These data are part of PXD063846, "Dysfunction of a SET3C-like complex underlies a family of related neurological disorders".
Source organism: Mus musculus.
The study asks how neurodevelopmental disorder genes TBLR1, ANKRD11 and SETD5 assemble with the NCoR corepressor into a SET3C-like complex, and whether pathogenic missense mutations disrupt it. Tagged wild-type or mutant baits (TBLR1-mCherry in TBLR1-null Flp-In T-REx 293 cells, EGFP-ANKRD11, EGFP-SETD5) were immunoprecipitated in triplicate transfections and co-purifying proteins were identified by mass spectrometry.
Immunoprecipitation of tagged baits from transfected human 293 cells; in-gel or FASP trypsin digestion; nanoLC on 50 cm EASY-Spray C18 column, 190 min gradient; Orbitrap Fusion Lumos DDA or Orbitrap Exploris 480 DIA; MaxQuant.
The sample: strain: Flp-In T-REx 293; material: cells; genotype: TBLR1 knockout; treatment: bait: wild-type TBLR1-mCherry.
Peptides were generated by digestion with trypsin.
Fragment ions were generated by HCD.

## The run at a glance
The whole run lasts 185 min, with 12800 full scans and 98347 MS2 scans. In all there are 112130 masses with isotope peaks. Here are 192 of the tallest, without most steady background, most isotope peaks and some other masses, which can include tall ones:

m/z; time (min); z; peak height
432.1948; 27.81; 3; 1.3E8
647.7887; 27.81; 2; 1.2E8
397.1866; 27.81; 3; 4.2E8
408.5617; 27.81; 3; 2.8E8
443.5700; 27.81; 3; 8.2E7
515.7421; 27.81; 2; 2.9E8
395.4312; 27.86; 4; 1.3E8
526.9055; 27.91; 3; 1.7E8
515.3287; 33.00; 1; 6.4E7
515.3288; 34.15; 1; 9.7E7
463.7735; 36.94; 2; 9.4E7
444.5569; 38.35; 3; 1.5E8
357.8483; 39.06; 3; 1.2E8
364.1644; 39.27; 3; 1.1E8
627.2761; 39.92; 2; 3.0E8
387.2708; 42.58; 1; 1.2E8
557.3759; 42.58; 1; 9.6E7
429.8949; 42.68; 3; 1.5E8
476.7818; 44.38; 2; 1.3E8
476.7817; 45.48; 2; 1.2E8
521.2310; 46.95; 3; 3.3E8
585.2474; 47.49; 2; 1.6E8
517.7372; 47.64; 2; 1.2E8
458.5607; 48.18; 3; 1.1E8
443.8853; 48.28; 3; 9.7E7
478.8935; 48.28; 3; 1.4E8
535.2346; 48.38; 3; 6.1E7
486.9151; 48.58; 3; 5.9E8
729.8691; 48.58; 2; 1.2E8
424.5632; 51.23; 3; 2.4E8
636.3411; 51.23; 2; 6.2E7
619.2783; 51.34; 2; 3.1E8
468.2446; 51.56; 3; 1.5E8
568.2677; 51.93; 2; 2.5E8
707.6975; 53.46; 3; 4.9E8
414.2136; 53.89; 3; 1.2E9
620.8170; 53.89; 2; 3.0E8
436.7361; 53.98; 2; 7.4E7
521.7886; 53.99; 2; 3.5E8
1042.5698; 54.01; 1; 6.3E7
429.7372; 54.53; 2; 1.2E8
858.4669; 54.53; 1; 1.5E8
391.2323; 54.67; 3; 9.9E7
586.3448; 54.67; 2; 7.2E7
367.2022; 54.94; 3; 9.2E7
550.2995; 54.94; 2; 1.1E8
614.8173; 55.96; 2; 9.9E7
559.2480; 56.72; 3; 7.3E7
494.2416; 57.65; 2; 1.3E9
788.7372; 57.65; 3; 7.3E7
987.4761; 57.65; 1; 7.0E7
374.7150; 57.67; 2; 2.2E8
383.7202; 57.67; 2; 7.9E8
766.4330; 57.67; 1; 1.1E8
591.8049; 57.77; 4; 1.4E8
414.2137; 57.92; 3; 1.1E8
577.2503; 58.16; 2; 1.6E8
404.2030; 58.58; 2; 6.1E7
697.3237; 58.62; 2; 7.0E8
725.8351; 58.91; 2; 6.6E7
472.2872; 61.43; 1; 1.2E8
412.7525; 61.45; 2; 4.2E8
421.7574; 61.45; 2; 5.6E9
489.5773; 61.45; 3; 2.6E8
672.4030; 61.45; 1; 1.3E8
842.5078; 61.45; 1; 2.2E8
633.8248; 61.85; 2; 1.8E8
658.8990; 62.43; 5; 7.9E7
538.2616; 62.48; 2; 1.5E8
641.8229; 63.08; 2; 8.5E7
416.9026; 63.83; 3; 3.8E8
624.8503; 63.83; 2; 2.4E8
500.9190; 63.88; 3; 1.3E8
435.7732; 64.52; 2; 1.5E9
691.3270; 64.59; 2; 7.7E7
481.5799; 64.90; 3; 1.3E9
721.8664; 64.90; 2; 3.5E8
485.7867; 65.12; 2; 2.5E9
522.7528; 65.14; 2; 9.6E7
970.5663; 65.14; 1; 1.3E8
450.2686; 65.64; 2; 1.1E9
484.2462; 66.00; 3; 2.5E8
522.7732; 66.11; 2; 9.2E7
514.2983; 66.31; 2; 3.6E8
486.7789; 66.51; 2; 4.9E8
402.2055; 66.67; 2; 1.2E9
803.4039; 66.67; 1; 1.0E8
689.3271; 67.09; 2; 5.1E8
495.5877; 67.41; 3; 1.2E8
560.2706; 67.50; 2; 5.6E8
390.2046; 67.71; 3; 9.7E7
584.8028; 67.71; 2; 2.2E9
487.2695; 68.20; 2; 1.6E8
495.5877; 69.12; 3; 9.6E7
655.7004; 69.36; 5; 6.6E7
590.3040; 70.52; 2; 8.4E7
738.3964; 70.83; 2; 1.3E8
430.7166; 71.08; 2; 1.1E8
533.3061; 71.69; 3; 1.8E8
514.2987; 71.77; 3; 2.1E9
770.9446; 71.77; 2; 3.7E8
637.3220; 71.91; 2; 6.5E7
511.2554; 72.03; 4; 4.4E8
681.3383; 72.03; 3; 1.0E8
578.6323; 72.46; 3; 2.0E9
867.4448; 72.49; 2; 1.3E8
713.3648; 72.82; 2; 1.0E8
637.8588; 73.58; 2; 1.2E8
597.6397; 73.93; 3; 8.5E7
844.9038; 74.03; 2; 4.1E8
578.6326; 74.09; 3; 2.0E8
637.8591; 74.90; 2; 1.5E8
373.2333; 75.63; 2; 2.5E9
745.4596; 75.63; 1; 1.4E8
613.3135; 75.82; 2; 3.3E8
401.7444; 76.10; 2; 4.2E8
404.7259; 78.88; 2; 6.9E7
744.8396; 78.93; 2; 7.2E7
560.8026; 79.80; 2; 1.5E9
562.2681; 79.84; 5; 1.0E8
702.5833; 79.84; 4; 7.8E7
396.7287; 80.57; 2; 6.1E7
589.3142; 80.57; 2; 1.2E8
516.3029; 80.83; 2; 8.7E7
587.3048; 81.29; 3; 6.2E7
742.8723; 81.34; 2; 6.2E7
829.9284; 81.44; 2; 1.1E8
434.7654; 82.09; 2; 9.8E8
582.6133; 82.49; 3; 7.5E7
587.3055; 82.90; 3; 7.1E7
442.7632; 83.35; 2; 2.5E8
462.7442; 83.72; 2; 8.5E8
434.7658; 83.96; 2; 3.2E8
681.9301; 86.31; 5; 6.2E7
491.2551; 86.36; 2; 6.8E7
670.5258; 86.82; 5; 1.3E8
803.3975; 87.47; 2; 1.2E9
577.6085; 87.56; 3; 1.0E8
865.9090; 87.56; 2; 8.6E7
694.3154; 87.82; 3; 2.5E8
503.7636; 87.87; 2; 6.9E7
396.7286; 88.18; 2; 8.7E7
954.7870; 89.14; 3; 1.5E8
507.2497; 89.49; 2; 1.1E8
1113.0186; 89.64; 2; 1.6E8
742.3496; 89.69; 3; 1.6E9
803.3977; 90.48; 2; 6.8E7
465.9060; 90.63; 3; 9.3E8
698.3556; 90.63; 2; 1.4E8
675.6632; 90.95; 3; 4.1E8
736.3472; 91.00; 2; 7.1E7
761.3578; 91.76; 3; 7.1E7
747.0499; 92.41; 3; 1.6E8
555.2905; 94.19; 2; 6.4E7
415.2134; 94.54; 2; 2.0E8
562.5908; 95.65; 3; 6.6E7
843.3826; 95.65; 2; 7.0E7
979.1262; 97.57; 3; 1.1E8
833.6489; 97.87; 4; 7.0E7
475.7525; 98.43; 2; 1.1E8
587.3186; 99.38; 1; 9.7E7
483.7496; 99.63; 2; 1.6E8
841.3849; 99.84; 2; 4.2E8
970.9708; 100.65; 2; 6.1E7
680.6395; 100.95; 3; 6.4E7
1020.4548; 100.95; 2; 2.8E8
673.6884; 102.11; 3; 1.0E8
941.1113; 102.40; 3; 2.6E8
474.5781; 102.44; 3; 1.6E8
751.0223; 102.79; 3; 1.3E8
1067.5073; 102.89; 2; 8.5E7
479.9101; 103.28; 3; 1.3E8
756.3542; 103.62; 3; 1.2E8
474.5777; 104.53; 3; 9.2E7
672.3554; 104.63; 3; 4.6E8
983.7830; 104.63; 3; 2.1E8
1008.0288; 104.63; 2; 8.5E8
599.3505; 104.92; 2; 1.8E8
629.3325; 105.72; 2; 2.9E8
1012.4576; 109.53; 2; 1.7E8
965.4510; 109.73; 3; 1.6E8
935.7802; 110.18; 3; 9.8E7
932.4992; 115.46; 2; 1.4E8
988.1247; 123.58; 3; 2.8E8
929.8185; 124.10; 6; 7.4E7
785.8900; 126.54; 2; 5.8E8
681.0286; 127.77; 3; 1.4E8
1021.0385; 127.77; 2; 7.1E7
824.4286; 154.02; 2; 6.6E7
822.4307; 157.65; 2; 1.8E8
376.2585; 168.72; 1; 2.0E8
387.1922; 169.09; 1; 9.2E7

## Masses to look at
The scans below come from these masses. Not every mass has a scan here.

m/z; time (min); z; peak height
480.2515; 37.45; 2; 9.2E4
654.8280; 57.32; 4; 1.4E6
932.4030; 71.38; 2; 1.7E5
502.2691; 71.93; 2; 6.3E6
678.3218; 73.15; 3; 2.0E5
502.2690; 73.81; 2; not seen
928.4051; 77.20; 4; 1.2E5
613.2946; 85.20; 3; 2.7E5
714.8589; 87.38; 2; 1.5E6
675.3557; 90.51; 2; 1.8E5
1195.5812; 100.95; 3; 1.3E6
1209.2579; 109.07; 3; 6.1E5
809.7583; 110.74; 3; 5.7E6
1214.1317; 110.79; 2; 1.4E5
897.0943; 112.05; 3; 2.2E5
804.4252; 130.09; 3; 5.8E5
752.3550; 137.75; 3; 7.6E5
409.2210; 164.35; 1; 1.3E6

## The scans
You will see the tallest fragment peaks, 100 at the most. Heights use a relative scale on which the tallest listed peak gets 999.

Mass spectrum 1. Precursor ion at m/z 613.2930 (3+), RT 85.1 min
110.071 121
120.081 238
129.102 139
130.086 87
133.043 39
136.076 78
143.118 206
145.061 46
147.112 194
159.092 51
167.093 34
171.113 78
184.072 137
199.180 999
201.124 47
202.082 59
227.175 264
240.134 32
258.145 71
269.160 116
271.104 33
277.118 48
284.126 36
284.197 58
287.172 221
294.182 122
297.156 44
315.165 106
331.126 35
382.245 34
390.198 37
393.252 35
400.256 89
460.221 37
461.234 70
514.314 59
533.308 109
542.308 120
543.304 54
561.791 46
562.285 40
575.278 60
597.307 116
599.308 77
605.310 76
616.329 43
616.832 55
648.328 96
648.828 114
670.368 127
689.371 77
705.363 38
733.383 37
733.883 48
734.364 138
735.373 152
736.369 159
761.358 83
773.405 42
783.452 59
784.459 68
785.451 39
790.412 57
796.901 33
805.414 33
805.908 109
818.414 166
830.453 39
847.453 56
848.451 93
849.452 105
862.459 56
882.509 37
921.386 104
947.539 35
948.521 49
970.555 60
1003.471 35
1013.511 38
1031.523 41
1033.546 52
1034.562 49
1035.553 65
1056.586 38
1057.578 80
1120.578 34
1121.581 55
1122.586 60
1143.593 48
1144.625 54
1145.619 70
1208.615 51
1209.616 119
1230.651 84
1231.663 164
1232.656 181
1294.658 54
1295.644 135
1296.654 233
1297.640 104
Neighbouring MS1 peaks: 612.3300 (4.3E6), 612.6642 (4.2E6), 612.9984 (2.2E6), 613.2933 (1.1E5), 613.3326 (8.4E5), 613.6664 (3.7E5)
Best match: RGTGGIFEVC(+57.02)WNAAGDK - highly likely
What each peak is: 120.081 [immonium F], 129.102 [y(1)-H2O], 130.086 [y(1)-NH3], 133.043 [immonium C(cam)], 147.112 [y(1)], 159.092 [immonium W], 390.198 [y(4)], 461.234 [y(5)], 542.308 [b(6)], 575.278 [y(6)], 689.371 [b(7)], 761.358 [y(7)], 818.414 [b(8)], 921.386 [y(8)]

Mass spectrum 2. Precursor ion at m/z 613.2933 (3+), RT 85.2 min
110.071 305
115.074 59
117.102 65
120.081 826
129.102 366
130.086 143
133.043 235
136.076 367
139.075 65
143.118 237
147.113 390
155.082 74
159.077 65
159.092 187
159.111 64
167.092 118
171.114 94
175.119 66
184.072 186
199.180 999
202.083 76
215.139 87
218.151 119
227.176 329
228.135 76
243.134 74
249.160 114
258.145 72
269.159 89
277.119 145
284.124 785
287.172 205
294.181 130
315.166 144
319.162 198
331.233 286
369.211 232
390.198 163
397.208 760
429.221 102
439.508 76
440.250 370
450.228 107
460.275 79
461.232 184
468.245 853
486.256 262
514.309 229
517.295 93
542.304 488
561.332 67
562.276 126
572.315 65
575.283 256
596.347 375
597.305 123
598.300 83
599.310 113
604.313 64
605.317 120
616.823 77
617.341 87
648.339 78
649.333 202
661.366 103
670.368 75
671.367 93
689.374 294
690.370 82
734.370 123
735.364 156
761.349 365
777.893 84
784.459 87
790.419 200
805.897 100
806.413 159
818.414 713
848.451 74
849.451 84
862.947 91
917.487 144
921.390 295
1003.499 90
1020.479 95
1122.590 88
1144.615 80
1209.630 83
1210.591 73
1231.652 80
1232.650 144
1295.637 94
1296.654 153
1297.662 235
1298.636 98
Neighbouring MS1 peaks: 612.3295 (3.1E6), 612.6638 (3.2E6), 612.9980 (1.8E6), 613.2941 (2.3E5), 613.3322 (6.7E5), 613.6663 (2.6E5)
Same precursor as scan 1 and at about the same time. Recurring here: that scan's b(7), b(8), y(1), y(4), y(5), y(6), y(7) and y(8).
Best match: RGTGGIFEVC(+57.02)WNAAGDK - almost certain
What each peak is: 120.081 [immonium F], 129.102 [y(1)-H2O], 130.086 [y(1)-NH3], 133.043 [immonium C(cam)], 147.113 [y(1)], 159.092 [immonium W], 228.135 [internal-GGI], 319.162 [y(3)], 390.198 [y(4)], 429.221 [b(5)], 461.232 [y(5)], 514.309 [a(6)], 542.304 [b(6)], 575.283 [y(6)], 671.367 [b(7)-H2O], 689.374 [b(7)], 761.349 [y(7)], 790.419 [a(8)], 818.414 [b(8)], 917.487 [b(9)], 921.390 [y(8)]

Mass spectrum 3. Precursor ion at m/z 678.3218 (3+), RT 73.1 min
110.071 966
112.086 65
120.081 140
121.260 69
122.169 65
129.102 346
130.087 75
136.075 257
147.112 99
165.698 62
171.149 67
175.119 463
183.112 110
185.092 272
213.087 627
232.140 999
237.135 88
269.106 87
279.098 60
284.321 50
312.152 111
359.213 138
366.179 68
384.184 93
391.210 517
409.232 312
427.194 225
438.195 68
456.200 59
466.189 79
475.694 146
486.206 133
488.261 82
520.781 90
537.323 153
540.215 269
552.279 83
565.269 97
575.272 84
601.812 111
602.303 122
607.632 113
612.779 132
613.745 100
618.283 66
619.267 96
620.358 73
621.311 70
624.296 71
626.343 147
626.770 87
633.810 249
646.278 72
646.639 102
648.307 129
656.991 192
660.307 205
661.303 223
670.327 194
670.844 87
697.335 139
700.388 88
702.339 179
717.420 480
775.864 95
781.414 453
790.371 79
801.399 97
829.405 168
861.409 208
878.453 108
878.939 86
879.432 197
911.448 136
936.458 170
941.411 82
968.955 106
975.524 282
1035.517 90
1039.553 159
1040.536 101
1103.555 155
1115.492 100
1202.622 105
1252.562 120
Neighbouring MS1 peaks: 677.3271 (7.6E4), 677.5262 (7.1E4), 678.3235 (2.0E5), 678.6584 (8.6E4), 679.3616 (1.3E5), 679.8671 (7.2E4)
Best match: PDVGNFHYGAGHPM(+15.99)KPHR - almost certain
What each peak is: 110.071 [immonium H], 112.086 [immonium R-NH3], 120.081 [immonium F], 136.075 [immonium Y], 175.119 [y(1)], 185.092 [a(2)], 213.087 [b(2)], 312.152 [b(3)], 359.213 [y(6)-CH4SO^2], 384.184 [b(7)^2], 391.210 [y(6)^2], 409.232 [y(3)], 456.200 [internal-GNFH], 466.189 [b(5)-NH3], 537.323 [y(4)], 552.279 [y(10)^2], 601.812 [y(11)-CH4SO^2], 607.632 [y(16)^3], 620.358 [y(5)-CH4SO], 626.770 [b(12)^2], 633.810 [y(11)^2], 656.991 [p-CH4SO^3], 702.339 [y(12)^2], 775.864 [y(13)^2], 781.414 [y(6)], 861.409 [b(16)^2], 1039.553 [y(10)-CH4SO], 1103.555 [y(10)], 1115.492 [b(11)], 1202.622 [y(11)-CH4SO], 1252.562 [b(12)]

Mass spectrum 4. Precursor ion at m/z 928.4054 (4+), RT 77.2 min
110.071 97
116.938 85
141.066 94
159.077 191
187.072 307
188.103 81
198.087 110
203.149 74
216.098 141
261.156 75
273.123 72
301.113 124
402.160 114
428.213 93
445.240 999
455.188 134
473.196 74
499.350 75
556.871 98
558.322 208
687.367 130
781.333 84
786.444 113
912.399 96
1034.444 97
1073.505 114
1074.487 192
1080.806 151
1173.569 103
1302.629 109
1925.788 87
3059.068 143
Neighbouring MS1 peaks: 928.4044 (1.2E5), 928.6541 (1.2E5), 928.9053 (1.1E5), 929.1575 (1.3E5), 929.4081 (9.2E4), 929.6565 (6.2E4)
Best match: GENTANGEENGAHTIANNHTDMMEVDGDVEIPSNK - highly likely
What each peak is: 110.071 [immonium H], 159.077 [a(2)], 187.072 [b(2)], 188.103 [internal-NT-CO], 198.087 [internal-NT-H2O], 216.098 [internal-NT], 261.156 [y(2)], 273.123 [a(3)], 301.113 [b(3)], 402.160 [b(4)], 428.213 [y(4)-NH3], 445.240 [y(4)], 455.188 [b(5)-H2O], 473.196 [b(5)], 558.322 [y(5)], 687.367 [y(6)], 786.444 [y(7)], 1073.505 [y(10)]

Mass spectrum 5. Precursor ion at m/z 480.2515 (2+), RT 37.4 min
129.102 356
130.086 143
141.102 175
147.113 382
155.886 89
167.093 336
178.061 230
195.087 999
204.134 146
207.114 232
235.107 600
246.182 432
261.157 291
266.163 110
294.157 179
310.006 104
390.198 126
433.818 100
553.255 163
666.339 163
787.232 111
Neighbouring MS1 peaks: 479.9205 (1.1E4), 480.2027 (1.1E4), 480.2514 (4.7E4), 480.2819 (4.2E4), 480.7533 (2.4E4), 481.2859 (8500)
Best match: GHVIYE(+57.02)GK - more likely than not
What each peak is: 129.102 [y(1)-H2O], 130.086 [y(1)-NH3], 147.113 [y(1)], 167.093 [a(2)], 195.087 [b(2)], 204.134 [y(2)], 266.163 [a(3)], 294.157 [b(3)], 390.198 [y(3)], 553.255 [y(4)], 666.339 [y(5)]

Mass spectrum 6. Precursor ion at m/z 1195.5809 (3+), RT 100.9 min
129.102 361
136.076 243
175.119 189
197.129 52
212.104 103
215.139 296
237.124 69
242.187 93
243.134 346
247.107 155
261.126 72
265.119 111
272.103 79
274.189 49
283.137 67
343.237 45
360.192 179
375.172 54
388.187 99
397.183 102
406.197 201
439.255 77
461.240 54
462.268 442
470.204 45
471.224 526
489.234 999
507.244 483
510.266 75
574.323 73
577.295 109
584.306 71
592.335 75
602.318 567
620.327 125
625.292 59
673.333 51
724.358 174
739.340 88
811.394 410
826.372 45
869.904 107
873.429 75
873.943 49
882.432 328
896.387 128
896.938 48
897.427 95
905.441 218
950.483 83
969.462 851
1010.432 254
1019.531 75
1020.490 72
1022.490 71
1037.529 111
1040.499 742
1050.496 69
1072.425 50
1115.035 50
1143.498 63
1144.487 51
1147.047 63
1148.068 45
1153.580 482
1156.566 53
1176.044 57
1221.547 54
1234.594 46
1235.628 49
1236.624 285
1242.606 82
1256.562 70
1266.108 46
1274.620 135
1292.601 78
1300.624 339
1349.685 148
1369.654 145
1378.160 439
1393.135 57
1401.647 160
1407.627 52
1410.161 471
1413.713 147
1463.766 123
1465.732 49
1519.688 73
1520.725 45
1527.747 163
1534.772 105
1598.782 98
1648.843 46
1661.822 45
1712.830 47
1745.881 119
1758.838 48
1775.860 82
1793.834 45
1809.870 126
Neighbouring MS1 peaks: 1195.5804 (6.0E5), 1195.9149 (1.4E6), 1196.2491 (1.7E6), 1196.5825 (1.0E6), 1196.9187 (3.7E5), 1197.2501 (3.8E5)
Best match: EIYTIKW(+15.99)SPTGPGTNNPNANLM(+15.99)LASASFDSTVR - about even
What each peak is: 136.076 [immonium Y], 175.119 [y(1)], 212.104 [internal-NP], 215.139 [a(2)], 237.124 [internal-YT-CO], 242.187 [internal-IK], 243.134 [b(2)], 247.107 [internal-YT-H2O], 261.126 [internal-LM(+15.99)], 265.119 [internal-YT], 274.189 [y(2)], 283.137 [internal-PNA], 375.172 [internal-NLM(+15.99)], 388.187 [b(3)-H2O], 397.183 [internal-NPNA], 406.197 [b(3)], 462.268 [y(4)], 489.234 [b(4)-H2O], 507.244 [b(4)], 510.266 [b(8)-H2O^2], 577.295 [y(5)], 592.335 [a(5)], 602.318 [b(5)-H2O], 620.327 [b(5)], 724.358 [y(6)], 811.394 [y(7)], 882.432 [y(8)], 896.938 [y(17)-NH3^2], 905.441 [y(17)^2], 969.462 [y(9)], 1019.531 [b(8)-H2O], 1020.490 [b(8)-NH3], 1022.490 [y(10)-H2O], 1037.529 [b(8)], 1040.499 [y(10)], 1147.047 [y(22)^2], 1153.580 [y(11)], 1235.628 [b(10)], 1236.624 [y(12)-CH4SO], 1242.606 [y(25)-CH4SO^2], 1266.108 [y(25)-NH3^2], 1274.620 [y(25)^2], 1300.624 [y(12)], 1410.161 [y(27)-H2O^2], 1413.713 [y(13)], 1527.747 [y(14)], 1598.782 [y(15)], 1661.822 [b(15)], 1712.830 [y(16)], 1745.881 [y(17)-CH4SO], 1758.838 [b(16)-NH3], 1775.860 [b(16)], 1809.870 [y(17)]

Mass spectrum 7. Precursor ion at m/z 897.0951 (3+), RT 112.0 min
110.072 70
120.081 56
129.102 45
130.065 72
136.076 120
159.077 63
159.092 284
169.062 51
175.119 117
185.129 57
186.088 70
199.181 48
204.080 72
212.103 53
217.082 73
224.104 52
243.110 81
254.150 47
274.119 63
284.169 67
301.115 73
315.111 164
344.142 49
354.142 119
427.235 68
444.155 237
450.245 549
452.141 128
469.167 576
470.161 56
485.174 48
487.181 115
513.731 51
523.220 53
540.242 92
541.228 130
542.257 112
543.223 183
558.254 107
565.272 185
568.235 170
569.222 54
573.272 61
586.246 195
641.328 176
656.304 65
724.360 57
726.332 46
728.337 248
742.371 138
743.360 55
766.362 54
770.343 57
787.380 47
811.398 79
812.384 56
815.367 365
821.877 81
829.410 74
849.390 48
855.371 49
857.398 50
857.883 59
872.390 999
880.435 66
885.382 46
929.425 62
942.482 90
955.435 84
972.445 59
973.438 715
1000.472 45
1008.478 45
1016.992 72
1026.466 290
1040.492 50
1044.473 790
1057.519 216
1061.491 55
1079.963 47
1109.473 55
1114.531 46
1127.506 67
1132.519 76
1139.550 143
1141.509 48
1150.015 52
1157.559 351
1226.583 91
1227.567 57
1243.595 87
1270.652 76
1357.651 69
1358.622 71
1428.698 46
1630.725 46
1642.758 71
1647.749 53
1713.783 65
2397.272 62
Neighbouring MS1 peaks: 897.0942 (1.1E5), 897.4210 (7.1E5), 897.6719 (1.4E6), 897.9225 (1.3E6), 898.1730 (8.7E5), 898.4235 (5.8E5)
Best match: KDVTSLDWNSDGTLLATGSYDGFAR - highly likely
What each peak is: 120.081 [immonium F], 136.076 [immonium Y], 159.077 [internal-GT], 159.092 [immonium W], 175.119 [y(1)], 185.129 [internal-LA], 450.245 [y(4)], 513.731 [y(10)-H2O^2], 565.272 [y(5)], 728.337 [y(6)], 815.367 [y(7)], 855.371 [y(8)-NH3], 872.390 [y(8)], 955.435 [y(9)-H2O], 973.438 [y(9)], 1026.466 [y(10)-H2O], 1044.473 [y(10)], 1139.550 [y(11)-H2O], 1157.559 [y(11)], 1270.652 [y(12)]

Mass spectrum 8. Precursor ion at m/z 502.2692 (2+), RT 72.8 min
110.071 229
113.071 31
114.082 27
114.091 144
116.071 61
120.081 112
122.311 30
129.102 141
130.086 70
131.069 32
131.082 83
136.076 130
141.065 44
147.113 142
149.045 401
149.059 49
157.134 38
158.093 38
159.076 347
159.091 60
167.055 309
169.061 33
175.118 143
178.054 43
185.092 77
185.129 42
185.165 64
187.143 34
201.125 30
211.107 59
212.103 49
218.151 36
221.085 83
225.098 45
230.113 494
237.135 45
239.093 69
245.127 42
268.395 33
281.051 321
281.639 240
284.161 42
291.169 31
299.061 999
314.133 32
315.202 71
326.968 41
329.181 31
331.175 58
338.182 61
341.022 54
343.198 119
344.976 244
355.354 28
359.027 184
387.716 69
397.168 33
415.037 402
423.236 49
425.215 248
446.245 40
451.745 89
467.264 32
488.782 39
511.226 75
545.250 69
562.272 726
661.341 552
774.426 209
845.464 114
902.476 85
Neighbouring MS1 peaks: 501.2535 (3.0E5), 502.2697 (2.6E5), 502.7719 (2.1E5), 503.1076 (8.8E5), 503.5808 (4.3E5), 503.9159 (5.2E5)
Best match: TGALVHSYR - almost certain
What each peak is: 110.071 [immonium H], 131.082 [a(2)], 136.076 [immonium Y], 141.065 [b(2)-H2O], 157.134 [internal-AL-CO], 158.093 [y(1)-NH3], 159.076 [b(2)], 175.118 [y(1)], 185.129 [internal-AL], 212.103 [b(3)-H2O], 225.098 [internal-HS], 230.113 [b(3)], 237.135 [internal-VH], 281.639 [y(4)^2], 315.202 [a(4)], 331.175 [y(5)^2], 338.182 [y(2)], 343.198 [b(4)], 387.716 [y(6)^2], 423.236 [y(7)^2], 425.215 [y(3)], 451.745 [y(8)^2], 545.250 [y(4)-NH3], 562.272 [y(4)], 661.341 [y(5)], 774.426 [y(6)], 845.464 [y(7)], 902.476 [y(8)]

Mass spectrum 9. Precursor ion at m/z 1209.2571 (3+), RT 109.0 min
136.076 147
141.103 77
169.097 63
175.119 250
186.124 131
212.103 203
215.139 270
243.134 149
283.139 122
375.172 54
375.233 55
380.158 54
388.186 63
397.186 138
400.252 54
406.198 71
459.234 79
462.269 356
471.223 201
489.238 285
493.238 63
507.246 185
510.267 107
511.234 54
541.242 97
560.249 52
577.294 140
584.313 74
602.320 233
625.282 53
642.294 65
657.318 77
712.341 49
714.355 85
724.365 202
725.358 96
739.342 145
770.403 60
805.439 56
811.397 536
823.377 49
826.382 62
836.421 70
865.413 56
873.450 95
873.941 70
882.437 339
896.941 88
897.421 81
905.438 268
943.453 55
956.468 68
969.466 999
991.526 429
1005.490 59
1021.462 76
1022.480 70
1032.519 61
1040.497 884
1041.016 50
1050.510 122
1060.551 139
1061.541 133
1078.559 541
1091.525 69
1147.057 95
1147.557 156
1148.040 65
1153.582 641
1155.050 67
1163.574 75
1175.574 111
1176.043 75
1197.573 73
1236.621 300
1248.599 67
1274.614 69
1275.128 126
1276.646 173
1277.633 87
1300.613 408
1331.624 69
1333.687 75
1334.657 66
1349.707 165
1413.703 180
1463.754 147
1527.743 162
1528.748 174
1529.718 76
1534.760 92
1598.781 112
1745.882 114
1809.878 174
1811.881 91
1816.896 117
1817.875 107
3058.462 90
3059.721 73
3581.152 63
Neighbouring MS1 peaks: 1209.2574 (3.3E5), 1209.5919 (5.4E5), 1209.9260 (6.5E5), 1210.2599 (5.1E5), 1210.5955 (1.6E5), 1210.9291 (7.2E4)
Best match: EIYTIK(+57.02)WSPTGPGTNNPNANLM(+15.99)LASASFDSTVR - more likely than not
What each peak is: 136.076 [immonium Y], 175.119 [y(1)], 212.103 [internal-NP], 215.139 [a(2)], 243.134 [b(2)], 283.139 [internal-PNA], 375.172 [internal-NLM(+15.99)], 375.233 [y(3)], 388.186 [b(3)-H2O], 397.186 [internal-NPNA], 406.198 [b(3)], 459.234 [internal-K(+57.02)WS], 462.269 [y(4)], 489.238 [b(4)-H2O], 507.246 [b(4)], 510.267 [internal-PNANL], 577.294 [y(5)], 602.320 [b(5)-H2O], 642.294 [y(12)-NH3^2], 724.365 [y(6)], 805.439 [b(6)], 811.397 [y(7)], 865.413 [y(8)-NH3], 873.450 [y(17)-CH4SO^2], 882.437 [y(8)], 896.941 [y(17)-NH3^2], 905.438 [y(17)^2], 969.466 [y(9)], 991.526 [b(7)], 1005.490 [b(18)-H2O^2], 1022.480 [y(10)-H2O], 1040.497 [y(10)], 1041.016 [b(19)-H2O^2], 1060.551 [b(8)-H2O], 1061.541 [b(8)-NH3], 1078.559 [b(8)], 1147.057 [y(22)^2], 1147.557 [y(22)^2 isotope], 1153.582 [y(11)], 1155.050 [b(21)-NH3^2], 1163.574 [b(21)^2], 1175.574 [y(23)^2], 1236.621 [y(12)-CH4SO], 1274.614 [y(25)^2], 1276.646 [b(10)], 1300.613 [y(12)], 1333.687 [b(11)], 1349.707 [y(13)-CH4SO], 1413.703 [y(13)], 1463.754 [y(14)-CH4SO], 1527.743 [y(14)], 1528.748 [y(14) isotope], 1598.781 [y(15)], 1745.882 [y(17)-CH4SO], 1809.878 [y(17)], 1816.896 [b(16)]

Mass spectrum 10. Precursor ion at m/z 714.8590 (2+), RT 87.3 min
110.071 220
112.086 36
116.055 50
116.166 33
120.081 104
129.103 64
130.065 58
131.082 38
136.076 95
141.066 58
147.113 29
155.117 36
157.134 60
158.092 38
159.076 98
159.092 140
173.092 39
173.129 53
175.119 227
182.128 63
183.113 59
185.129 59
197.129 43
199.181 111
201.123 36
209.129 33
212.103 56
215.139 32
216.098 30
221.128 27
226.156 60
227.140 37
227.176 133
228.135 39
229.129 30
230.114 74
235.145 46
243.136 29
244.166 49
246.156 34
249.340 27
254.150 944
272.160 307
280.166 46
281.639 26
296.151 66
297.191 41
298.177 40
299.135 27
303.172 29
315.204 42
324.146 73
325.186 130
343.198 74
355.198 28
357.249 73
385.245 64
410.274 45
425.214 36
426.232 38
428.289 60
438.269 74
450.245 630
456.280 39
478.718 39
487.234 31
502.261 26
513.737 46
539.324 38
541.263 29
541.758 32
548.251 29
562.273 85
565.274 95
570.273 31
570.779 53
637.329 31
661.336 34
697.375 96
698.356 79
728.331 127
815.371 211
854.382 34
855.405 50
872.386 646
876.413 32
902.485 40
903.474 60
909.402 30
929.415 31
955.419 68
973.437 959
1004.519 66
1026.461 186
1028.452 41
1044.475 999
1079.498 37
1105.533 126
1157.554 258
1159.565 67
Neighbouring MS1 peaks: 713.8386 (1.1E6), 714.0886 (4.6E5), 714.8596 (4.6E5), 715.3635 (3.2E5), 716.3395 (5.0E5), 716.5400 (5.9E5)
Against scan 7, this peptide measures about 1260.56 Da lighter. The peaks in common include scan 7's y(4), y(5), y(6), y(7), y(8), y(9), y(10) and y(11).
Best match: GTLLATGSYDGFAR - almost certain
What each peak is: 112.086 [immonium R-NH3], 120.081 [immonium F], 131.082 [a(2)], 136.076 [immonium Y], 141.066 [b(2)-H2O], 157.134 [internal-LA-CO], 158.092 [y(1)-NH3], 159.076 [b(2)], 173.092 [internal-AT], 175.119 [y(1)], 185.129 [internal-LA], 197.129 [internal-TL-H2O], 199.181 [internal-LL-CO], 212.103 [internal-ATG-H2O], 215.139 [internal-TL], 227.176 [internal-LL], 229.129 [y(2)-NH3], 230.114 [internal-ATG], 244.166 [a(3)], 246.156 [y(2)], 254.150 [b(3)-H2O], 272.160 [b(3)], 343.198 [internal-LATG], 357.249 [a(4)], 385.245 [b(4)], 428.289 [a(5)], 438.269 [b(5)-H2O], 450.245 [y(4)], 456.280 [b(5)], 513.737 [y(10)-H2O^2], 539.324 [b(6)-H2O], 548.251 [y(5)-NH3], 565.274 [y(5)], 570.273 [y(11)-H2O^2], 728.331 [y(6)], 815.371 [y(7)], 854.382 [y(8)-H2O], 872.386 [y(8)], 955.419 [y(9)-H2O], 973.437 [y(9)], 1026.461 [y(10)-H2O], 1044.475 [y(10)], 1157.554 [y(11)]

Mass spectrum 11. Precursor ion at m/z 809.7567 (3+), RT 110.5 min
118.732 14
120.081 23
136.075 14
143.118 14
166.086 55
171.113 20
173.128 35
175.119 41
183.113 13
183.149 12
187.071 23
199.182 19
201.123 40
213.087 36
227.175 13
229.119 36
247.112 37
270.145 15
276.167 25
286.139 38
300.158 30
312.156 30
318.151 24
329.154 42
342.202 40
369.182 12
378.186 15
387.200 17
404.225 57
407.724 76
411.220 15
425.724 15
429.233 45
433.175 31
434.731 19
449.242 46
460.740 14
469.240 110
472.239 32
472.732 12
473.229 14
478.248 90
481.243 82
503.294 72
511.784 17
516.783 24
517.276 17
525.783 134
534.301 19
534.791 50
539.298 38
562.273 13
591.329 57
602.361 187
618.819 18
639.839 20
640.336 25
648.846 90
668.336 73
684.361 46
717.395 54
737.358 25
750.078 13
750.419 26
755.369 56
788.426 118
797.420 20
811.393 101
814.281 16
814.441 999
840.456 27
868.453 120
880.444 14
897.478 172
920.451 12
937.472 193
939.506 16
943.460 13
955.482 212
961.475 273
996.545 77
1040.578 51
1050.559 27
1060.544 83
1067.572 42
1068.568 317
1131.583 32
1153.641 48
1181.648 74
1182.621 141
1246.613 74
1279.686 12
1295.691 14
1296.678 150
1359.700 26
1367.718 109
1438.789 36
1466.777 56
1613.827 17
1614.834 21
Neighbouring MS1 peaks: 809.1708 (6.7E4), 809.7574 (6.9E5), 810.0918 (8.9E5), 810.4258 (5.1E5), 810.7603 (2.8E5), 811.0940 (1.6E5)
Best match: DGRPIESLSLIDAVM(+15.99)PDVVQTR - almost certain
What each peak is: 143.118 [internal-AV-CO], 171.113 [internal-AV], 173.128 [internal-SL-CO], 175.119 [y(1)], 183.113 [internal-SL-H2O], 187.071 [internal-DA], 199.182 [internal-LI-CO], 201.123 [internal-SL], 213.087 [internal-PD], 227.175 [internal-LI], 229.119 [internal-ID], 247.112 [internal-VM(+15.99)], 276.167 [y(2)], 286.139 [internal-DAV], 300.158 [internal-IDA], 312.156 [internal-PDV], 318.151 [internal-AVM(+15.99)], 329.154 [b(3)], 342.202 [internal-LID], 369.182 [b(7)-H2O^2], 378.186 [b(7)^2], 387.200 [y(3)-NH3], 404.225 [y(3)], 407.724 [y(7)^2], 425.724 [b(8)-H2O^2], 429.233 [internal-SLID], 433.175 [internal-DAVM(+15.99)], 434.731 [b(8)^2], 449.242 [y(8)-CH4SO^2], 469.240 [b(9)-H2O^2], 472.239 [y(8)-H2O^2], 472.732 [y(8)-NH3^2], 473.229 [y(8)-NH3^2 isotope], 478.248 [b(9)^2], 481.243 [y(8)^2], 503.294 [y(4)], 525.783 [b(10)-H2O^2], 534.791 [b(10)^2], 539.298 [b(5)], 591.329 [b(11)^2], 602.361 [y(5)], 639.839 [b(12)-H2O^2], 640.336 [b(12)-NH3^2], 648.846 [b(12)^2], 668.336 [b(6)], 684.361 [b(13)^2], 717.395 [y(6)], 737.358 [b(7)-H2O], 755.369 [b(7)], 788.426 [p-CH4SO^3], 797.420 [y(7)-NH3], 814.441 [y(7)], 840.456 [a(8)], 868.453 [b(8)], 897.478 [y(8)-CH4SO], 937.472 [b(9)-H2O], 943.460 [y(8)-H2O], 955.482 [b(9)], 961.475 [y(8)], 996.545 [y(9)-CH4SO], 1040.578 [a(10)], 1050.559 [b(10)-H2O], 1060.544 [y(9)], 1068.568 [b(10)], 1131.583 [y(10)], 1181.648 [b(11)], 1246.613 [y(11)], 1295.691 [y(12)-CH4SO], 1296.678 [b(12)], 1359.700 [y(12)], 1367.718 [b(13)], 1438.789 [a(14)], 1466.777 [b(14)], 1613.827 [b(15)], 1614.834 [b(15) isotope]

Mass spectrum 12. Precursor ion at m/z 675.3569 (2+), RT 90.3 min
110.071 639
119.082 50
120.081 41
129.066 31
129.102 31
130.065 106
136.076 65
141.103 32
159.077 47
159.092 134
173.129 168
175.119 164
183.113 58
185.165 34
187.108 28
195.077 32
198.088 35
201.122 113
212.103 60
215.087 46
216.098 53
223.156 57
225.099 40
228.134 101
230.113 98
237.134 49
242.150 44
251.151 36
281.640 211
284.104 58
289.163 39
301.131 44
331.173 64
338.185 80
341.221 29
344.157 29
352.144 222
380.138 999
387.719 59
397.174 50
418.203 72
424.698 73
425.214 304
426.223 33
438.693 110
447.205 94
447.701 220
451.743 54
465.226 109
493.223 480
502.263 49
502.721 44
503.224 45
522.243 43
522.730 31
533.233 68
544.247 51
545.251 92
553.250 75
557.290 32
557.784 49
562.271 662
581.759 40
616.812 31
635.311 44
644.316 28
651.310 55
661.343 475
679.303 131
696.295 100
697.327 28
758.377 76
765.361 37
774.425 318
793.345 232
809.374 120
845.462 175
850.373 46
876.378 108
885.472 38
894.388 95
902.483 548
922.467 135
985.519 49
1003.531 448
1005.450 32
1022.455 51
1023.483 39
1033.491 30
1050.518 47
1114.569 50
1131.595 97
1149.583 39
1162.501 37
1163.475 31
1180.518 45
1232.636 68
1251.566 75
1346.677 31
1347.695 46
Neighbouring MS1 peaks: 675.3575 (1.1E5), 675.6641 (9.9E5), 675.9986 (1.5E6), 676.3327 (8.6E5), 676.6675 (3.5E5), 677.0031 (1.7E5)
Best match: SIVQIIYDENR - about even; or SLVQIIYDENR - about even
These differ only by I and L, which have the same mass.
What each peak is under the best match: 136.076 [immonium Y], 173.129 [a(2)], 175.119 [y(1)], 183.113 [b(2)-H2O], 201.122 [b(2)], 289.163 [y(2)], 418.203 [y(3)], 533.233 [y(4)], 696.295 [y(5)], 809.374 [y(6)], 922.467 [y(7)], 1033.491 [y(8)-NH3], 1050.518 [y(8)], 1131.595 [y(9)-H2O], 1149.583 [y(9)]

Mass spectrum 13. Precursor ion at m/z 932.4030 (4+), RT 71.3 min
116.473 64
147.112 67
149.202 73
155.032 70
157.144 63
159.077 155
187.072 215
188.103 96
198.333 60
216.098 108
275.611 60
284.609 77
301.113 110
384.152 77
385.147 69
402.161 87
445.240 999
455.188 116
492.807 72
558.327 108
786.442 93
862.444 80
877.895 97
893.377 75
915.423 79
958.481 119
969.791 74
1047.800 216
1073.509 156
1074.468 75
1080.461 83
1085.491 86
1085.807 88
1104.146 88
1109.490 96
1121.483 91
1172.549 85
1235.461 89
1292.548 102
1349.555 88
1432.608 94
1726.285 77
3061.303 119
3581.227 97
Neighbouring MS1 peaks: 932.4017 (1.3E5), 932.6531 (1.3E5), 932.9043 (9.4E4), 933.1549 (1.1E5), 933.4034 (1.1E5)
Best match: GENTANGEENGAHTIANNHTDMM(+15.99)EVDGDVEIPSNK - about even; or GENTANGEENGAHTIANNHTDM(+15.99)MEVDGDVEIPSNK - about even
Same sequence; the site is what is uncertain.
What each peak is under the best match: 147.112 [y(1)], 159.077 [a(2)], 187.072 [b(2)], 188.103 [internal-NT-CO], 216.098 [internal-NT], 301.113 [b(3)], 384.152 [b(4)-H2O], 402.161 [b(4)], 445.240 [y(4)], 455.188 [b(5)-H2O], 558.327 [y(5)], 786.442 [y(7)], 958.481 [y(9)], 1073.509 [y(10)], 1074.468 [b(21)^2], 1085.491 [y(30)^3]

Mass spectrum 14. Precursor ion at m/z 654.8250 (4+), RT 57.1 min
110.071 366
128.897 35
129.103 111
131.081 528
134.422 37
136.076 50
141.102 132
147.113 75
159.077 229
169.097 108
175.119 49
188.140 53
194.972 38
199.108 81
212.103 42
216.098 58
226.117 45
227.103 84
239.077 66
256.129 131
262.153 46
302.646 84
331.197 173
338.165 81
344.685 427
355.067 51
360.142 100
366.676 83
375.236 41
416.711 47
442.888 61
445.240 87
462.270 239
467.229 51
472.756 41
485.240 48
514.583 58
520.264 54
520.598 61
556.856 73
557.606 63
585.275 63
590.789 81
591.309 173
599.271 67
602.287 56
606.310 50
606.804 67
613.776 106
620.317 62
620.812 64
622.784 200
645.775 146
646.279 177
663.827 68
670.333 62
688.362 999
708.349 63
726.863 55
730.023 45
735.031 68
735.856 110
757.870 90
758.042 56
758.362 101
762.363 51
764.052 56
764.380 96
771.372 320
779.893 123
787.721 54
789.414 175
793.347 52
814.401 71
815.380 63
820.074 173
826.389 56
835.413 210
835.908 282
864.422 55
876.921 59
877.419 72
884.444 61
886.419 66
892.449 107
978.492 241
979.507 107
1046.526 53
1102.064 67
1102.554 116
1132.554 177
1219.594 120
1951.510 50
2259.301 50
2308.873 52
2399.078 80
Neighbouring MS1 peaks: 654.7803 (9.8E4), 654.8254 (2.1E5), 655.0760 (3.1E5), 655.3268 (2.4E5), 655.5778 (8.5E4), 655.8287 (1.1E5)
Best match: SAPASPNHAGVLSAHSSGAQTPESLSR - almost certain
What each peak is: 110.071 [immonium H], 131.081 [a(2)], 141.102 [internal-AP-CO], 159.077 [b(2)], 169.097 [internal-AP], 175.119 [y(1)], 199.108 [internal-TP], 212.103 [internal-PN], 216.098 [internal-SGA], 227.103 [internal-PE], 256.129 [b(3)], 262.153 [y(2)], 344.685 [y(6)^2], 375.236 [y(3)], 445.240 [y(4)-NH3], 462.270 [y(4)], 467.229 [internal-PASPN], 591.309 [y(5)], 688.362 [y(6)], 735.031 [y(22)^3], 757.870 [y(15)^2], 762.363 [b(8)], 764.052 [y(23)^3], 764.380 [y(23)^3 isotope], 787.721 [y(24)^3], 789.414 [y(7)], 814.401 [y(16)^2], 815.380 [b(9)-H2O], 820.074 [y(25)^3], 892.449 [y(18)^2], 1102.064 [y(22)^2], 1102.554 [b(12)], 1132.554 [y(11)], 1219.594 [y(12)]

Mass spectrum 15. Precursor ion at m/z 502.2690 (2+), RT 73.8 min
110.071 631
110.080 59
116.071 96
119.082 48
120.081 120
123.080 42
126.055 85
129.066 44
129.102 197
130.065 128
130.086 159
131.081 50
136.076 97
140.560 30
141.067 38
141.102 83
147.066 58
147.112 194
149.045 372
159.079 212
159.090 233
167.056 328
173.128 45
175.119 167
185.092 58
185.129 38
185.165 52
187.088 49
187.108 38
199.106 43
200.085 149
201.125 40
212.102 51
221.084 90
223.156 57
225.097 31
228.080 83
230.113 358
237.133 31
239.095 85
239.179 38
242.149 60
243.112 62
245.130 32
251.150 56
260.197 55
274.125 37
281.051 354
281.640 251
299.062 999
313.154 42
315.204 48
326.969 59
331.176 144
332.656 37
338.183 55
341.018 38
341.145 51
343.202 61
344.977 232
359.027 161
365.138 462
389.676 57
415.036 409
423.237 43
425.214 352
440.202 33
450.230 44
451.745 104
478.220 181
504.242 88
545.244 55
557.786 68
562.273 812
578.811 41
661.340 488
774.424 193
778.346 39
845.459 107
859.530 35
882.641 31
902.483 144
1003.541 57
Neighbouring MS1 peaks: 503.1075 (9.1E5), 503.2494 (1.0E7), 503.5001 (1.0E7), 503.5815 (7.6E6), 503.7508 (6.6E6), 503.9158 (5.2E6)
The same precursor as scan 8. The peaks in common include that scan's y(4)^2, y(5), y(5)^2, y(6), y(7), y(7)^2, y(8) and y(8)^2.
Best match: TGALVHSYR - almost certain
What each peak is: 110.071 [immonium H], 131.081 [a(2)], 136.076 [immonium Y], 141.067 [b(2)-H2O], 159.079 [b(2)], 175.119 [y(1)], 212.102 [b(3)-H2O], 230.113 [b(3)], 242.149 [internal-GAL], 281.640 [y(4)^2], 331.176 [y(5)^2], 338.183 [y(2)], 423.237 [y(7)^2], 425.214 [y(3)], 451.745 [y(8)^2], 545.244 [y(4)-NH3], 562.273 [y(4)], 661.340 [y(5)], 774.424 [y(6)], 845.459 [y(7)], 902.483 [y(8)]

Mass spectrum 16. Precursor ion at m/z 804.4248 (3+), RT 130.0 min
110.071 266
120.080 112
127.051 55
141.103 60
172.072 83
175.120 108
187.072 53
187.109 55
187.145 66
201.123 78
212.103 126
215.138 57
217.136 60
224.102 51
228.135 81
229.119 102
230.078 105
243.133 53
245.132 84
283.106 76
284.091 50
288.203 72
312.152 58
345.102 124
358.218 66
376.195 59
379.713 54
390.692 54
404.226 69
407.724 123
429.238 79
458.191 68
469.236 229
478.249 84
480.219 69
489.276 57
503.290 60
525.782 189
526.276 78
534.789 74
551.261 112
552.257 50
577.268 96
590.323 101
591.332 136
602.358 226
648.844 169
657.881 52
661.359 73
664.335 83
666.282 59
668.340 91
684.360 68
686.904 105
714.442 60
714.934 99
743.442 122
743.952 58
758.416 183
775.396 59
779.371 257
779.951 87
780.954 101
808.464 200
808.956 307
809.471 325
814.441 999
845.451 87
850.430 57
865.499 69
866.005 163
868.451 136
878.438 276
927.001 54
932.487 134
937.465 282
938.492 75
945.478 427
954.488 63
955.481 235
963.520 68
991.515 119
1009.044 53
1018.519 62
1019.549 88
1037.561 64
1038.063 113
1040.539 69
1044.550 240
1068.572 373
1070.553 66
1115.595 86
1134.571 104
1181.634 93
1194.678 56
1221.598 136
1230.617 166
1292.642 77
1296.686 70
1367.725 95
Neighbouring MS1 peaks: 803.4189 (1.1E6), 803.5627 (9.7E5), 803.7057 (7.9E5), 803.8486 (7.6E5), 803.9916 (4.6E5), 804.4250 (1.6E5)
Against scan 11, this peptide measures about 16.00 Da lighter. Recurring here: scan 11's b(13), b(13)^2, y(1), y(3), y(4), y(5), y(7) and y(7)^2. Moved by the same mass: scan 11's y(8) to 945.478, y(9) to 1044.550, y(10) to 1115.595, y(11) to 1230.617.
Best match: DGRPIESLSLIDAVMPDVVQTR - almost certain
What each peak is: 175.120 [y(1)], 187.072 [internal-DA], 201.123 [internal-SL], 215.138 [internal-IE-CO], 228.135 [internal-VQ], 229.119 [internal-ID], 243.133 [internal-IE], 404.226 [y(3)], 407.724 [y(7)^2], 429.238 [internal-SLID], 469.236 [b(9)-H2O^2], 478.249 [b(9)^2], 503.290 [y(4)], 525.782 [b(10)-H2O^2], 526.276 [b(10)-NH3^2], 534.789 [b(10)^2], 591.332 [b(11)^2], 602.358 [y(5)], 648.844 [b(12)^2], 668.340 [b(6)], 684.360 [b(13)^2], 814.441 [y(7)], 850.430 [b(8)-H2O], 868.451 [b(8)], 937.465 [b(9)-H2O], 945.478 [y(8)], 955.481 [b(9)], 1044.550 [y(9)], 1068.572 [b(10)], 1115.595 [y(10)], 1181.634 [b(11)], 1230.617 [y(11)], 1296.686 [b(12)], 1367.725 [b(13)]

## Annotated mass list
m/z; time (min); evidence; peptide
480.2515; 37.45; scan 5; GHVIYE(+57.02)GK (uncertain)
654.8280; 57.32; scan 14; SAPASPNHAGVLSAHSSGAQTPESLSR
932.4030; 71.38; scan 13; GENTANGEENGAHTIANNHTDMM(+15.99)EVDGDVEIPSNK (site uncertain)
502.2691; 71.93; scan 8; TGALVHSYR
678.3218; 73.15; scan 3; PDVGNFHYGAGHPM(+15.99)KPHR
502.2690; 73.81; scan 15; TGALVHSYR
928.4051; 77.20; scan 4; GENTANGEENGAHTIANNHTDMMEVDGDVEIPSNK
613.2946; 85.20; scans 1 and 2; RGTGGIFEVC(+57.02)WNAAGDK
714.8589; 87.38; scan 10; GTLLATGSYDGFAR
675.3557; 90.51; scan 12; SIVQIIYDENR (I or L uncertain)
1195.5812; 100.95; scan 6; EIYTIKW(+15.99)SPTGPGTNNPNANLM(+15.99)LASASFDSTVR (uncertain)
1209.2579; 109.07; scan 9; EIYTIK(+57.02)WSPTGPGTNNPNANLM(+15.99)LASASFDSTVR (uncertain)
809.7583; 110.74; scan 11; DGRPIESLSLIDAVM(+15.99)PDVVQTR
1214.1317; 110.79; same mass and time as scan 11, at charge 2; DGRPIESLSLIDAVM(+15.99)PDVVQTR
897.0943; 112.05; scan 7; KDVTSLDWNSDGTLLATGSYDGFAR
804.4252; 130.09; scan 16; DGRPIESLSLIDAVMPDVVQTR
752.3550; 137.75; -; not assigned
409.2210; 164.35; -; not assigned